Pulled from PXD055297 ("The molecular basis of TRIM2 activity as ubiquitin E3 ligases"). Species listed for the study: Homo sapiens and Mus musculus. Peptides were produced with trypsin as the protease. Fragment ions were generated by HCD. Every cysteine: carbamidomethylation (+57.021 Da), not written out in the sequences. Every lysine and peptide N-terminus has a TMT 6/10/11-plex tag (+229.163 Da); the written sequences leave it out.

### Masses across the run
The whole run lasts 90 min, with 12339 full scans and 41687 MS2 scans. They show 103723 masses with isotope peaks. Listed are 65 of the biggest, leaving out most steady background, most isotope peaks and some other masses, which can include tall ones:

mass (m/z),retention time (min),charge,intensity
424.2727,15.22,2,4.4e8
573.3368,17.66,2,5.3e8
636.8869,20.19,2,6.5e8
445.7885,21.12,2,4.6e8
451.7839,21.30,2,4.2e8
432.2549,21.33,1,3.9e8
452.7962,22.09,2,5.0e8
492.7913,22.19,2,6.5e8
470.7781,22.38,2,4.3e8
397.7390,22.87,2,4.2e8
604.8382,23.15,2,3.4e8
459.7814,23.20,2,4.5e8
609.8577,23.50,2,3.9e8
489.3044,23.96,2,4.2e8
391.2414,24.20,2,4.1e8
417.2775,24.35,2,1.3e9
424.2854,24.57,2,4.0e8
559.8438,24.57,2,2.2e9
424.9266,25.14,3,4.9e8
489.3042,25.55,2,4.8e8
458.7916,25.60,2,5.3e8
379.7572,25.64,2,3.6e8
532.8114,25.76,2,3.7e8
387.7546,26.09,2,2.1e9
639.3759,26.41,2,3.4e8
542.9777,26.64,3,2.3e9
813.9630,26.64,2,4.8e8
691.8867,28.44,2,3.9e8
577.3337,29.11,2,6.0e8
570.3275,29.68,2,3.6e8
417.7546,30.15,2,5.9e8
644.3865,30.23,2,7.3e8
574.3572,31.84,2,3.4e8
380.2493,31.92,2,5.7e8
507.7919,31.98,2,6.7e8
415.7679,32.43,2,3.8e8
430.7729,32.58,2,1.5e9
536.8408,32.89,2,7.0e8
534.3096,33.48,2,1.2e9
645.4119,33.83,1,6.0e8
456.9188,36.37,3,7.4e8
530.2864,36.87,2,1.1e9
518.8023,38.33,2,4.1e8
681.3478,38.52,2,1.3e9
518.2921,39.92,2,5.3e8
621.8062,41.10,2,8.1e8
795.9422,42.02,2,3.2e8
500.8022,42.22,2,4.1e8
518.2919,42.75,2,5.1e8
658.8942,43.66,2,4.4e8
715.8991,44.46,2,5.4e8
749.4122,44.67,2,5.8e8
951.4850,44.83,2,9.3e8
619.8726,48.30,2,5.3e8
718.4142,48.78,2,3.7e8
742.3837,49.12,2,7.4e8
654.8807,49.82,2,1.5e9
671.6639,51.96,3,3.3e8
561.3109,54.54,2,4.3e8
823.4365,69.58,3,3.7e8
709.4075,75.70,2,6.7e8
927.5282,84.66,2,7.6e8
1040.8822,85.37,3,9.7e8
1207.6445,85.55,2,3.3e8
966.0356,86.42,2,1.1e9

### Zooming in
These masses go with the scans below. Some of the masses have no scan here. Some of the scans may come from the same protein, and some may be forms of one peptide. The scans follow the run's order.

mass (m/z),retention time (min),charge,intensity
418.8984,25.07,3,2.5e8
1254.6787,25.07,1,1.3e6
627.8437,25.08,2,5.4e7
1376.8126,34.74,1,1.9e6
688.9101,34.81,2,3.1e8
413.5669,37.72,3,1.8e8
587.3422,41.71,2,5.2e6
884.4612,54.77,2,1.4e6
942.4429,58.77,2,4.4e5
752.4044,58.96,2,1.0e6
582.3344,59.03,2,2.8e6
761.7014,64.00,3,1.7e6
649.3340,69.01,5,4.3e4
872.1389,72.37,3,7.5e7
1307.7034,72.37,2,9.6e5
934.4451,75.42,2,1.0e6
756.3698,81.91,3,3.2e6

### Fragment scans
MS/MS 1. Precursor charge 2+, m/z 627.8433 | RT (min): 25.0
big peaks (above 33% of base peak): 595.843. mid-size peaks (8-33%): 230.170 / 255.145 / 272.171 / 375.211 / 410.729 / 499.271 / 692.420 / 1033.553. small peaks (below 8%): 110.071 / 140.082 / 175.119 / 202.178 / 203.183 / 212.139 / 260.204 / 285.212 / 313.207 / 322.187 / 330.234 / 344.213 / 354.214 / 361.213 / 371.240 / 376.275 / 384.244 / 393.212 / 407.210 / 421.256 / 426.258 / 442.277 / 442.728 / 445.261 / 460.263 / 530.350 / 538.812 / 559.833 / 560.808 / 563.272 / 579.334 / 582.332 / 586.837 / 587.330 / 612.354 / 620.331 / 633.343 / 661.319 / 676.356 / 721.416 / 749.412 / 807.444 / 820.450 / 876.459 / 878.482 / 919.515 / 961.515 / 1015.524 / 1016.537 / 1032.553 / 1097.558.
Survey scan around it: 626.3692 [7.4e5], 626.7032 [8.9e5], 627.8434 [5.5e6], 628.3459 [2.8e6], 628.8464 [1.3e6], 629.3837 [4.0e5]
Candidate: M[Oxidation]ADLHAVPR
Confidence: 0.99
Fragment assignments: imm(H) at 110.071, y1 at 175.119, tag ion at 230.170, y2-NH3 at 255.145, y2 at 272.171, int LHA at 322.187, y3-NH3 at 354.214, y3 at 371.240, b2-CH4SO at 384.244, b5²⁺ at 407.210, int LHAV at 421.256, y4 at 442.277, b6²⁺ at 442.728, b3-CH4SO at 499.271, b3 at 563.272, y5 at 579.334, prec-CH4SO²⁺ at 595.843, b4-CH4SO at 612.354, b4 at 676.356, y6 at 692.420, b5-CH4SO at 749.412, y7 at 807.444, b6-CH4SO at 820.450, y8 at 878.482, b7-CH4SO at 919.515

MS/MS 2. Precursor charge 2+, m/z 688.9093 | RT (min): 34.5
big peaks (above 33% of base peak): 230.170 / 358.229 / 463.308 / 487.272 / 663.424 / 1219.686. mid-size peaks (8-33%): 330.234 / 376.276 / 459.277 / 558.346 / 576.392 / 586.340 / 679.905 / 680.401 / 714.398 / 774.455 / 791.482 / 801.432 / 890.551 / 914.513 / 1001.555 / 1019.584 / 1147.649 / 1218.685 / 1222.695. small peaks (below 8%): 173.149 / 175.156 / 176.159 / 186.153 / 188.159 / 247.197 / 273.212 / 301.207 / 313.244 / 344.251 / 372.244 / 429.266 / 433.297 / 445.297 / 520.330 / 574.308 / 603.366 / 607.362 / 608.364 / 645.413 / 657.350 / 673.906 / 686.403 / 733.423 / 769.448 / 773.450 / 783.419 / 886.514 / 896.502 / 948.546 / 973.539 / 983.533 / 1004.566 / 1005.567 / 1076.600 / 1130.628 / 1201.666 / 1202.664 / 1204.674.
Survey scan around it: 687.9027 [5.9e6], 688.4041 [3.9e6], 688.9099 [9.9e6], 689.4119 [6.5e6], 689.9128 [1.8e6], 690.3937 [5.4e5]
Candidate: QEVQSLSK
Confidence: 0.99
Fragment assignments: tag ion at 230.170, a1 at 330.234, b1 at 358.229, y1 at 376.276, y2-H2O at 445.297, a2 at 459.277, y2 at 463.308, b2 at 487.272, a3 at 558.346, y3 at 576.392, b3 at 586.340, y4-H2O at 645.413, y4 at 663.424, prec-H2O²⁺ at 679.905, prec-NH3²⁺ at 680.401, a4 at 686.403, b4 at 714.398, y5-NH3 at 774.455, b5-H2O at 783.419, y5 at 791.482, b5 at 801.432, a6 at 886.514, y6 at 890.551, b6-H2O at 896.502, b6 at 914.513, b7-H2O at 983.533, b7 at 1001.555, y7 at 1019.584

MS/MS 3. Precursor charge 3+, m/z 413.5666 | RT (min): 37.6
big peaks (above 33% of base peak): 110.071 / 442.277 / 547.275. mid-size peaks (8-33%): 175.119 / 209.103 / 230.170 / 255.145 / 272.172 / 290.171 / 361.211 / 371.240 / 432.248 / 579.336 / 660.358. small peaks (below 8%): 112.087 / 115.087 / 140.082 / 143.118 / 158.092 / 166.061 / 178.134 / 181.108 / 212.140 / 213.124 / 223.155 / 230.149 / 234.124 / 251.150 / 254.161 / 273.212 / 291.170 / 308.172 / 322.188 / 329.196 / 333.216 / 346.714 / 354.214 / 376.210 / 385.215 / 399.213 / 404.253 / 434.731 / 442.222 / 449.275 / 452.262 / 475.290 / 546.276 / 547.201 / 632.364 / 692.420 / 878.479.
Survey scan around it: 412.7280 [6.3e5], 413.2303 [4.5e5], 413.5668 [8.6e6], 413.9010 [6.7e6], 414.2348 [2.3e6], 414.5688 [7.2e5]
Compared with scan 1, this peptide measures about 15.99 Da lighter. Recurring here: that scan's y1, y2, y3, y4, y5, y6 and y8. Shifted by that mass, divided by the ion's charge: that scan's b3 to 547.275, b4 to 660.358, b5²⁺ to 399.213, b6²⁺ to 434.731.
Candidate: MADLHAVPR
Confidence: 0.99
Fragment assignments: imm(H) at 110.071, imm(R-NH3) at 112.087, y1-NH3 at 158.092, y1 at 175.119, int HA-CO at 181.108, int HA at 209.103, int LH-CO at 223.155, tag ion at 230.170, int LH at 251.150, y2-H2O at 254.161, y2-NH3 at 255.145, y2 at 272.172, y5²⁺ at 290.171, int HAV at 308.172, int LHA at 322.188, a1 at 333.216, y6²⁺ at 346.714, y3-NH3 at 354.214, b1 at 361.211, y3 at 371.240, b5²⁺ at 399.213, a2 at 404.253, b2 at 432.248, b6²⁺ at 434.731, y4 at 442.277, b3 at 547.275, y5 at 579.336, a4 at 632.364, b4 at 660.358, y6 at 692.420, y8 at 878.479

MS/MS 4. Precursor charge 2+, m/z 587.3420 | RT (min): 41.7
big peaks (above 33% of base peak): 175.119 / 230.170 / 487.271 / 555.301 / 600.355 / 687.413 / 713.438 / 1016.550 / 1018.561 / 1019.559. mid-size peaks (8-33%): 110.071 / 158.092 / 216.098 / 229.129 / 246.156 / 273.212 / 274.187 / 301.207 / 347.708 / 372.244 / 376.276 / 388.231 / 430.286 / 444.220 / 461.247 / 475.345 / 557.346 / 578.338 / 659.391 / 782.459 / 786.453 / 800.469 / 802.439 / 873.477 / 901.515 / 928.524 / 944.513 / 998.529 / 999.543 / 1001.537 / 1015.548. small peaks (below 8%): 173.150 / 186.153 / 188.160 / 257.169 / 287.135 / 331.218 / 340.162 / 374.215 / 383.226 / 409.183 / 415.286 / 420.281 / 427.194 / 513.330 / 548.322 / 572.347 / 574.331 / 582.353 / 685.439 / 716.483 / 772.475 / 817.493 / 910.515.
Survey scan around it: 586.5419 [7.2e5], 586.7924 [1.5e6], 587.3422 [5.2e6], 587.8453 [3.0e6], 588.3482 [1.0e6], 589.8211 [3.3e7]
Candidate: AADLISQAR
Confidence: 0.99
Fragment assignments: y1-NH3 at 158.092, y1 at 175.119, int SQ at 216.098, y2-NH3 at 229.129, tag ion at 230.170, y2 at 246.156, a1 at 273.212, int SQA at 287.135, b1 at 301.207, b2 at 372.244, y3 at 374.215, y4-NH3 at 444.220, y4 at 461.247, b3 at 487.271, y5 at 574.331, prec-H2O²⁺ at 578.338, b4 at 600.355, y6 at 687.413, b5 at 713.438, a6 at 772.475, b6-H2O at 782.459, b6 at 800.469, y7 at 802.439, y8 at 873.477, b7-H2O at 910.515, b7 at 928.524

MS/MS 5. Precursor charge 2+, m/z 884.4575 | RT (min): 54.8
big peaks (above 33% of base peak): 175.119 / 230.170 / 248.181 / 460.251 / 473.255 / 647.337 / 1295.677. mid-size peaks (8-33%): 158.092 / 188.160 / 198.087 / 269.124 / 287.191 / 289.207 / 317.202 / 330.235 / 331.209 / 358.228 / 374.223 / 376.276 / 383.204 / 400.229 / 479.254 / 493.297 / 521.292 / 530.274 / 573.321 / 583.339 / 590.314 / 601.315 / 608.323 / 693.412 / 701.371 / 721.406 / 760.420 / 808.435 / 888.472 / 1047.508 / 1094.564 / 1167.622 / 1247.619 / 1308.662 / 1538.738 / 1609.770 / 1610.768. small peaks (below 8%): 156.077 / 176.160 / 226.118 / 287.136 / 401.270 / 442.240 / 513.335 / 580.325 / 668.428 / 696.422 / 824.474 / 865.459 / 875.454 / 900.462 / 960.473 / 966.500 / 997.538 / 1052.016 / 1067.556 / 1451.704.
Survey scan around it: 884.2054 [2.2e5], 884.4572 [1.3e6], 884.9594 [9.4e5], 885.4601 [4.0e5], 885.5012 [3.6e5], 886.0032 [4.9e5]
Candidate: SGFSLSGTQVDEGVR
Confidence: 0.99
Fragment assignments: y1-NH3 at 158.092, y1 at 175.119, tag ion at 230.170, int GTQ-H2O at 269.124, int GTQ at 287.136, a1 at 289.207, b1 at 317.202, y3 at 331.209, b2 at 374.223, y4-H2O at 442.240, y4 at 460.251, a3 at 493.297, b3 at 521.292, a4 at 580.325, b4-H2O at 590.314, b4 at 608.323, a5 at 693.412, b5 at 721.406, b6 at 808.435, b7 at 865.459, prec-H2O²⁺ at 875.454, y9 at 960.473, b8 at 966.500, y10 at 1047.508, b9 at 1094.564, y12 at 1247.619, b11 at 1308.662, y14 at 1451.704

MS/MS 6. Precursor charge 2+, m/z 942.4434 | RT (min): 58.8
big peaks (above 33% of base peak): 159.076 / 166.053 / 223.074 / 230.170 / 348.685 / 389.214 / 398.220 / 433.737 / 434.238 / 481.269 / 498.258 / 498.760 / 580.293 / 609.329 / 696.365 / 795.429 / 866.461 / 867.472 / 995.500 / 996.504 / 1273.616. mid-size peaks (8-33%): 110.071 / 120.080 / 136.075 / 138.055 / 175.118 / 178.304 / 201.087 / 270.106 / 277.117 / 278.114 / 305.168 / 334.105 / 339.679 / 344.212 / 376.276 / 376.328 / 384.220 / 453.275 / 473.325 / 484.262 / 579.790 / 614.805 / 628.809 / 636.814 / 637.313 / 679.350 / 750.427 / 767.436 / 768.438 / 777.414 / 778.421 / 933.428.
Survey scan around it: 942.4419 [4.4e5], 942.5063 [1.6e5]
Candidate: NHQSVAEYNIFEGM[Oxidation]
Confidence: 0.99
Fragment assignments: imm(H) at 110.071, imm(F) at 120.080, imm(Y) at 136.075, y2-CH4SO at 159.076, y1 at 166.053, y2 at 223.074, tag ion at 230.170, y3-H2O at 334.105, b1 at 344.212, a2 at 453.275, b2 at 481.269, b7²⁺ at 498.258, b8²⁺ at 579.790, b3 at 609.329, b9²⁺ at 636.814, b9²⁺ isotope at 637.313, b4 at 696.365, a5 at 767.436, b5-H2O at 777.414, b5 at 795.429, b6 at 866.461, prec-H2O²⁺ at 933.428, b7 at 995.500, b7 isotope at 996.504

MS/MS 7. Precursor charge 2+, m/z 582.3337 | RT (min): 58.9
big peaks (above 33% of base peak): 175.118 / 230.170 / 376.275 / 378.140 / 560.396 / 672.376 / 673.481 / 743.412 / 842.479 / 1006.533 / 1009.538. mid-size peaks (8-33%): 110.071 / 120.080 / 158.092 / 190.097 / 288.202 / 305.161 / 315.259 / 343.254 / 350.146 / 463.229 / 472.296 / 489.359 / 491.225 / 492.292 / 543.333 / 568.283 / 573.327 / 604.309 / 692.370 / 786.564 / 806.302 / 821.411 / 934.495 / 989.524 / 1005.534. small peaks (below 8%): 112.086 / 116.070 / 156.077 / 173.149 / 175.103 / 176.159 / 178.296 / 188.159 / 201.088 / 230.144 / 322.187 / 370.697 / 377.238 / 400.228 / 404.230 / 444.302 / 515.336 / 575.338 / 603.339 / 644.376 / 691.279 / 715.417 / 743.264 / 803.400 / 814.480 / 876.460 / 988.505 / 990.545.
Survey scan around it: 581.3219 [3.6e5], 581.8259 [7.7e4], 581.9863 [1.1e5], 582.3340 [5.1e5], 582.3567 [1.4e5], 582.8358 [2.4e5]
Candidate: LEAEAVFR
Confidence: 0.99
Fragment assignments: imm(R-NH3) at 112.086, imm(F) at 120.080, y1-NH3 at 158.092, y1 at 175.118, int EA at 201.088, tag ion at 230.170, y2-NH3 at 305.161, a1 at 315.259, y2 at 322.187, b1 at 343.254, y3-NH3 at 404.230, a2 at 444.302, b2 at 472.296, y4 at 492.292, a3 at 515.336, b3 at 543.333, prec-H2O²⁺ at 573.327, y5-NH3 at 604.309, a4 at 644.376, b4 at 672.376, y6 at 692.370, a5 at 715.417, b5 at 743.412, y7-H2O at 803.400, a6 at 814.480, y7 at 821.411, b6 at 842.479

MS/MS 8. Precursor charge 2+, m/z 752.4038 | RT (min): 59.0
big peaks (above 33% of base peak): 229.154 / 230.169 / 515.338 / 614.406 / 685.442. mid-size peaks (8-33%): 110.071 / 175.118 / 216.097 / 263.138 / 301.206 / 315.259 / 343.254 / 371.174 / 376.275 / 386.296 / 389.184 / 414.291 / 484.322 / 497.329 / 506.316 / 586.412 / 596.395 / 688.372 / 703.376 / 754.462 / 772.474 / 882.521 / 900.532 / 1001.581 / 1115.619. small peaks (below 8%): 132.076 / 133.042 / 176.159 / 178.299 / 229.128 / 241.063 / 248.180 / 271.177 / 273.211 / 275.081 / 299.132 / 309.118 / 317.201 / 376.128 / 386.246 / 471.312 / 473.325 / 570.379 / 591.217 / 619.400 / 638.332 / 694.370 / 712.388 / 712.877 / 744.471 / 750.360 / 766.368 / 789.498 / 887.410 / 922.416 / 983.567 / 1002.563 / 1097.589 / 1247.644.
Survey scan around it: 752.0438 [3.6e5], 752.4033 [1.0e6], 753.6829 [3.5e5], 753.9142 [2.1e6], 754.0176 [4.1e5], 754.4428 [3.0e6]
Candidate: AITVASQTNCPL
Confidence: 0.99
Fragment assignments: imm(C(cam)) at 133.042, int SQ at 216.097, y2 at 229.154, tag ion at 230.169, a1 at 273.211, int NC at 275.081, b1 at 301.206, y3-H2O at 371.174, int TNC at 376.128, a2 at 386.296, y3 at 389.184, b2 at 414.291, b3-H2O at 497.329, b3 at 515.338, a4 at 586.412, b4-H2O at 596.395, b4 at 614.406, b5 at 685.442, b6-H2O at 754.462, b6 at 772.474, b7-H2O at 882.521, b7 at 900.532, b8-H2O at 983.567, b8 at 1001.581, b9 at 1115.619

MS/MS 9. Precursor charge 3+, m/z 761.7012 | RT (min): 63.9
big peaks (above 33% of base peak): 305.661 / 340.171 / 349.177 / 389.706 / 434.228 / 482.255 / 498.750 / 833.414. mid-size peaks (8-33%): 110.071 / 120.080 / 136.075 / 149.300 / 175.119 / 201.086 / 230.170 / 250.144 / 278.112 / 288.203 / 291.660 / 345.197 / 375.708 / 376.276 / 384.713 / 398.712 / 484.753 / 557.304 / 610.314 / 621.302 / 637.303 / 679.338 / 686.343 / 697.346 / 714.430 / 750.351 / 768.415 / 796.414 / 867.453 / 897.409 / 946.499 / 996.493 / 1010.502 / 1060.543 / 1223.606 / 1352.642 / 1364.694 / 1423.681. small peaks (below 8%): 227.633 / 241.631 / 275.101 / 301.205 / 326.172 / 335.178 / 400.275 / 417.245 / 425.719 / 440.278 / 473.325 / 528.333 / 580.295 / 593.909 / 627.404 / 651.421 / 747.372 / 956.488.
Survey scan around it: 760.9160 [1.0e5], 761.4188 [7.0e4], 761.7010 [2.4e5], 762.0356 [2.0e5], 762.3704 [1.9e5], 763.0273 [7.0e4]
Candidate: N[Deamidated]HQSVAEYNIFEGM[Oxidation]ELR
Confidence: 0.99
Fragment assignments: imm(H) at 110.071, imm(F) at 120.080, imm(Y) at 136.075, y1 at 175.119, int AE at 201.086, tag ion at 230.170, b2²⁺ at 241.631, int YN at 278.112, y2 at 288.203, b3²⁺ at 305.661, b4-H2O²⁺ at 340.171, b1 at 345.197, b4²⁺ at 349.177, b5-H2O²⁺ at 389.706, b5²⁺ at 398.712, y3 at 417.245, b6-NH3²⁺ at 425.719, b6²⁺ at 434.228, b2 at 482.255, b7²⁺ at 498.750, y5-CH4SO at 557.304, b3 at 610.314, y5 at 621.302, b9²⁺ at 637.303, b4-H2O at 679.338, y6-CH4SO at 686.343, b4 at 697.346, y6 at 750.351, a5 at 768.415, b5 at 796.414, y7-CH4SO at 833.414, b6 at 867.453, y7 at 897.409, y8-CH4SO at 946.499, b7 at 996.493, y8 at 1010.502, y9-CH4SO at 1060.543, y10-CH4SO at 1223.606, y11-CH4SO at 1352.642, y12-CH4SO at 1423.681

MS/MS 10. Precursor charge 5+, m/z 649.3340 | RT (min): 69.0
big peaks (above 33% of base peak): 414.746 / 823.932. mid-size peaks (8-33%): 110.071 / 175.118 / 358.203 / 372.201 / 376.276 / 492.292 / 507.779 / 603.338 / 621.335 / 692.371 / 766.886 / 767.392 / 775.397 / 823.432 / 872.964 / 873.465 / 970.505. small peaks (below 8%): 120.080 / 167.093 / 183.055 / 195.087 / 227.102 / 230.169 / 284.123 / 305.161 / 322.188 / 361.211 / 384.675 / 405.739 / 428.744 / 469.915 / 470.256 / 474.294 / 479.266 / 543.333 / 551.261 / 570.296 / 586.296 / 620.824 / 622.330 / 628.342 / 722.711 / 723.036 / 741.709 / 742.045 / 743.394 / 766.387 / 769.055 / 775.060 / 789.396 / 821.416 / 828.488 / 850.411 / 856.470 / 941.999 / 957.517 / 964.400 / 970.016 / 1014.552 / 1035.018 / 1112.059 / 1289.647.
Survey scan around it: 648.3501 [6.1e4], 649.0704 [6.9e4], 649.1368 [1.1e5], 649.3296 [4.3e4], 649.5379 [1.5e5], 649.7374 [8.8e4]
Against scan 7, this peptide measures about 2078.98 Da heavier. Recurring here: scan 7's y1, y2, y4, y6 and y7.
Candidate: MLEM[Oxidation]GITGPEGHVLSRPEELEAEAVFR
Confidence: 0.99
Fragment assignments: imm(H) at 110.071, imm(F) at 120.080, y1 at 175.118, tag ion at 230.169, int GPE at 284.123, y2-NH3 at 305.161, y2 at 322.188, b1 at 361.211, b2 at 474.294, y4 at 492.292, b3 at 603.338, y5 at 621.335, y6 at 692.371, b5-CH4SO at 743.394, y13²⁺ at 766.886, y13²⁺ isotope at 767.392, y21³⁺ at 775.060, y7 at 821.416, y14²⁺ at 823.432, y14²⁺ isotope at 823.932, y15²⁺ at 872.964, y15²⁺ isotope at 873.465, y17²⁺ at 970.016, b8-CH4SO at 1014.552, y11 at 1289.647

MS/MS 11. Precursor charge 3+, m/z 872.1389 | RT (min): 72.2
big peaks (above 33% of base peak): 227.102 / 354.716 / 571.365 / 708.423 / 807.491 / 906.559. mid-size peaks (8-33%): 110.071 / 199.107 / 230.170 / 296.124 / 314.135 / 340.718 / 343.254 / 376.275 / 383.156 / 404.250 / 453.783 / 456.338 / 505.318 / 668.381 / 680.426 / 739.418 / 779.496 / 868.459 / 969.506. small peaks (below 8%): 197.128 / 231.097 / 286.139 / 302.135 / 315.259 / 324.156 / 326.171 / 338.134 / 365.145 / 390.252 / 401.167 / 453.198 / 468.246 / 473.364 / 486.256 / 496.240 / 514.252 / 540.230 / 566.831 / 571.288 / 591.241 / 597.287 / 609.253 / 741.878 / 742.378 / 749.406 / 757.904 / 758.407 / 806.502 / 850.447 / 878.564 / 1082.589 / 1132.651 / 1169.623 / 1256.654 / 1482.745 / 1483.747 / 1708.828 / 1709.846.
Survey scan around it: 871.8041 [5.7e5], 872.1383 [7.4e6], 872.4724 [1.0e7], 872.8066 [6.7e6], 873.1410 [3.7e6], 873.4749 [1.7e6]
Candidate: IIDHVVPEPESSLTEAYEK
Confidence: 0.99
Fragment assignments: imm(H) at 110.071, int VP at 197.128, int PE-CO at 199.107, int PE at 227.102, tag ion at 230.170, int TE at 231.097, int PES-H2O at 296.124, int TEA at 302.135, int PES at 314.135, a1 at 315.259, int PEP at 324.156, int VPE at 326.171, b1 at 343.254, b4²⁺ at 354.716, y1 at 376.275, int PESS at 401.167, b5²⁺ at 404.250, int PEPE at 453.198, b6²⁺ at 453.783, b2 at 456.338, y2 at 505.318, int PESSL at 514.252, int PEPES at 540.230, b8²⁺ at 566.831, b3 at 571.365, y3 at 668.381, a4 at 680.426, b4 at 708.423, y4 at 739.418, y11²⁺ at 741.878, y11²⁺ isotope at 742.378, b12-H2O²⁺ at 757.904, b12-H2O²⁺ isotope at 758.407, a5 at 779.496, b5 at 807.491, y5-H2O at 850.447, y5 at 868.459, a6 at 878.564, b6 at 906.559, y6 at 969.506, y7 at 1082.589, b8 at 1132.651, y8 at 1169.623, y9 at 1256.654, y11 at 1482.745, y11 isotope at 1483.747

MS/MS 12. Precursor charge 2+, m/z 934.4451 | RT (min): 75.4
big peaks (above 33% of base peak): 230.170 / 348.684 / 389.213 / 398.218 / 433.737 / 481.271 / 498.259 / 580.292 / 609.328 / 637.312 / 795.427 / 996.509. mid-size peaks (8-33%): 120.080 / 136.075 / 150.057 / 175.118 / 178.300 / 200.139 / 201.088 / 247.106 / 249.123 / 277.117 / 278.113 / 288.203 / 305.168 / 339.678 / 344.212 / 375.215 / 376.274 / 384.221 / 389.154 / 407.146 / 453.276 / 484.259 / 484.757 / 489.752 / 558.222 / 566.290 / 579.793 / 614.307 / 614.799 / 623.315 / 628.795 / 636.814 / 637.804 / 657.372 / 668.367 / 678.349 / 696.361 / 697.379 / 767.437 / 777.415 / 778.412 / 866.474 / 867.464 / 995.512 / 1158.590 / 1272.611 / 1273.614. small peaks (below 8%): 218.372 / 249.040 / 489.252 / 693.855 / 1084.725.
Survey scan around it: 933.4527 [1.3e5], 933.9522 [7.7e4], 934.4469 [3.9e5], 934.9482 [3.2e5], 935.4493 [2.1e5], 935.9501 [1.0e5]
Relative to scan 6, this peptide measures about 16.00 Da lighter. The peaks in common include that scan's b3, b4, b5, b6, b7, b7²⁺, b8²⁺ and b9²⁺. Moved by the same mass: that scan's y1 to 150.057.
Candidate: NHQSVAEYNIFEGM
Confidence: 0.99
Fragment assignments: imm(F) at 120.080, imm(Y) at 136.075, y1 at 150.057, tag ion at 230.170, b1 at 344.212, a2 at 453.276, b2 at 481.271, b7-H2O²⁺ at 489.252, b7-NH3²⁺ at 489.752, b7²⁺ at 498.259, b8²⁺ at 579.793, b8²⁺ isotope at 580.292, b3 at 609.328, b9²⁺ at 636.814, a4 at 668.367, b4-H2O at 678.349, b4 at 696.361, a5 at 767.437, b5-H2O at 777.415, b5-NH3 at 778.412, b5 at 795.427, b6 at 866.474, b7 at 995.512, b7 isotope at 996.509, b8 at 1158.590, b9 at 1272.611

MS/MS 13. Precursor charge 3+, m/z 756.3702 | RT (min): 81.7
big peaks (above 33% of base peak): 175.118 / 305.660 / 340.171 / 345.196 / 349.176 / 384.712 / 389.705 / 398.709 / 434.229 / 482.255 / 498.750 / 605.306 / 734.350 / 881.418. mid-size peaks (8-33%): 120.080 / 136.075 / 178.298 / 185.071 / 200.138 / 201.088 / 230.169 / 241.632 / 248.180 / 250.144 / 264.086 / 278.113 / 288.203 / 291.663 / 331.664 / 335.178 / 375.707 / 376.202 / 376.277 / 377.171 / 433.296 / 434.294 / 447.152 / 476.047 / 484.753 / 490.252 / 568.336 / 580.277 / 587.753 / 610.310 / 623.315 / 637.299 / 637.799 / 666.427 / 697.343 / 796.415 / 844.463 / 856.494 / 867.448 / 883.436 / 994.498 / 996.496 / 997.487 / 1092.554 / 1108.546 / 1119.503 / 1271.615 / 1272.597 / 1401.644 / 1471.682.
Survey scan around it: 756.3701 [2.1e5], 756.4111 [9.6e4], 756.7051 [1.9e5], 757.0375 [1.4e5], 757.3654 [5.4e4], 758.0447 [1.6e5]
Relative to scan 9, the neutral mass is about 15.99 Da lighter. The peaks in common include scan 9's b5²⁺, b6, b6²⁺, b7, b7²⁺, b9²⁺, y1 and y2. Shifted by that mass: that scan's y5 to 605.306, y6 to 734.350, y7 to 881.418, y8 to 994.498.
Candidate: N[Deamidated]HQSVAEYNIFEGMELR
Confidence: 0.99
Fragment assignments: imm(F) at 120.080, imm(Y) at 136.075, y1 at 175.118, int AE at 201.088, tag ion at 230.169, b2²⁺ at 241.632, int YN at 278.113, y2 at 288.203, b3²⁺ at 305.660, b4-H2O²⁺ at 340.171, b1 at 345.196, b4²⁺ at 349.176, b5-H2O²⁺ at 389.705, b5²⁺ at 398.709, b6²⁺ at 434.229, int EGME at 447.152, b2 at 482.255, b7²⁺ at 498.750, b8²⁺ at 580.277, y5 at 605.306, b3 at 610.310, b9²⁺ at 637.299, b9²⁺ isotope at 637.799, b4 at 697.343, y6 at 734.350, b5 at 796.415, b6 at 867.448, y7 at 881.418, y8 at 994.498, b7 at 996.496, y9 at 1108.546, y10 at 1271.615, y12 at 1471.682

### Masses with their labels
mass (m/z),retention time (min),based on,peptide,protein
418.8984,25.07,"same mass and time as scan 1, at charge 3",M[Oxidation]ADLHAVPR,Dpysl3
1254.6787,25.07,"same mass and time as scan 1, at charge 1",M[Oxidation]ADLHAVPR,Dpysl3
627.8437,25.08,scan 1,M[Oxidation]ADLHAVPR,Dpysl3
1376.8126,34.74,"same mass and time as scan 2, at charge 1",QEVQSLSK,Dpysl3
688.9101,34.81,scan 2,QEVQSLSK,Dpysl3
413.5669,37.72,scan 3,MADLHAVPR,Dpysl3
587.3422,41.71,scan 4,AADLISQAR,Dpysl3
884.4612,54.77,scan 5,SGFSLSGTQVDEGVR,Dpysl3
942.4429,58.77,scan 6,NHQSVAEYNIFEGM[Oxidation],Dpysl3
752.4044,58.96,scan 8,AITVASQTNCPL,Dpysl3
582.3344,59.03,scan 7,LEAEAVFR,Dpysl3 (or a close relative)
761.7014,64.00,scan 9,N[Deamidated]HQSVAEYNIFEGM[Oxidation]ELR,Dpysl3
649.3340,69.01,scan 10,MLEM[Oxidation]GITGPEGHVLSRPEELEAEAVFR,Dpysl3
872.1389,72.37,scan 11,IIDHVVPEPESSLTEAYEK,Dpysl3
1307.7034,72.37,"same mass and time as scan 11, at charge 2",IIDHVVPEPESSLTEAYEK,Dpysl3
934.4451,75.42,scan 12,NHQSVAEYNIFEGM,Dpysl3
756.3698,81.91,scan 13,N[Deamidated]HQSVAEYNIFEGMELR,Dpysl3

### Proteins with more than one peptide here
- Scans 1, 2, 3, 4, 5, 6, 7, 8, 9, 10, 11, 12 and 13: 10 peptides of Dihydropyrimidinase-related protein 3 (Dpysl3, Q62188). These scans cover residues 104-122, 150-157, 212-250, 260-268, 424-440, 488-496 and 536-550 of its 570 residues. 1 of the peptides could also come from a close relative.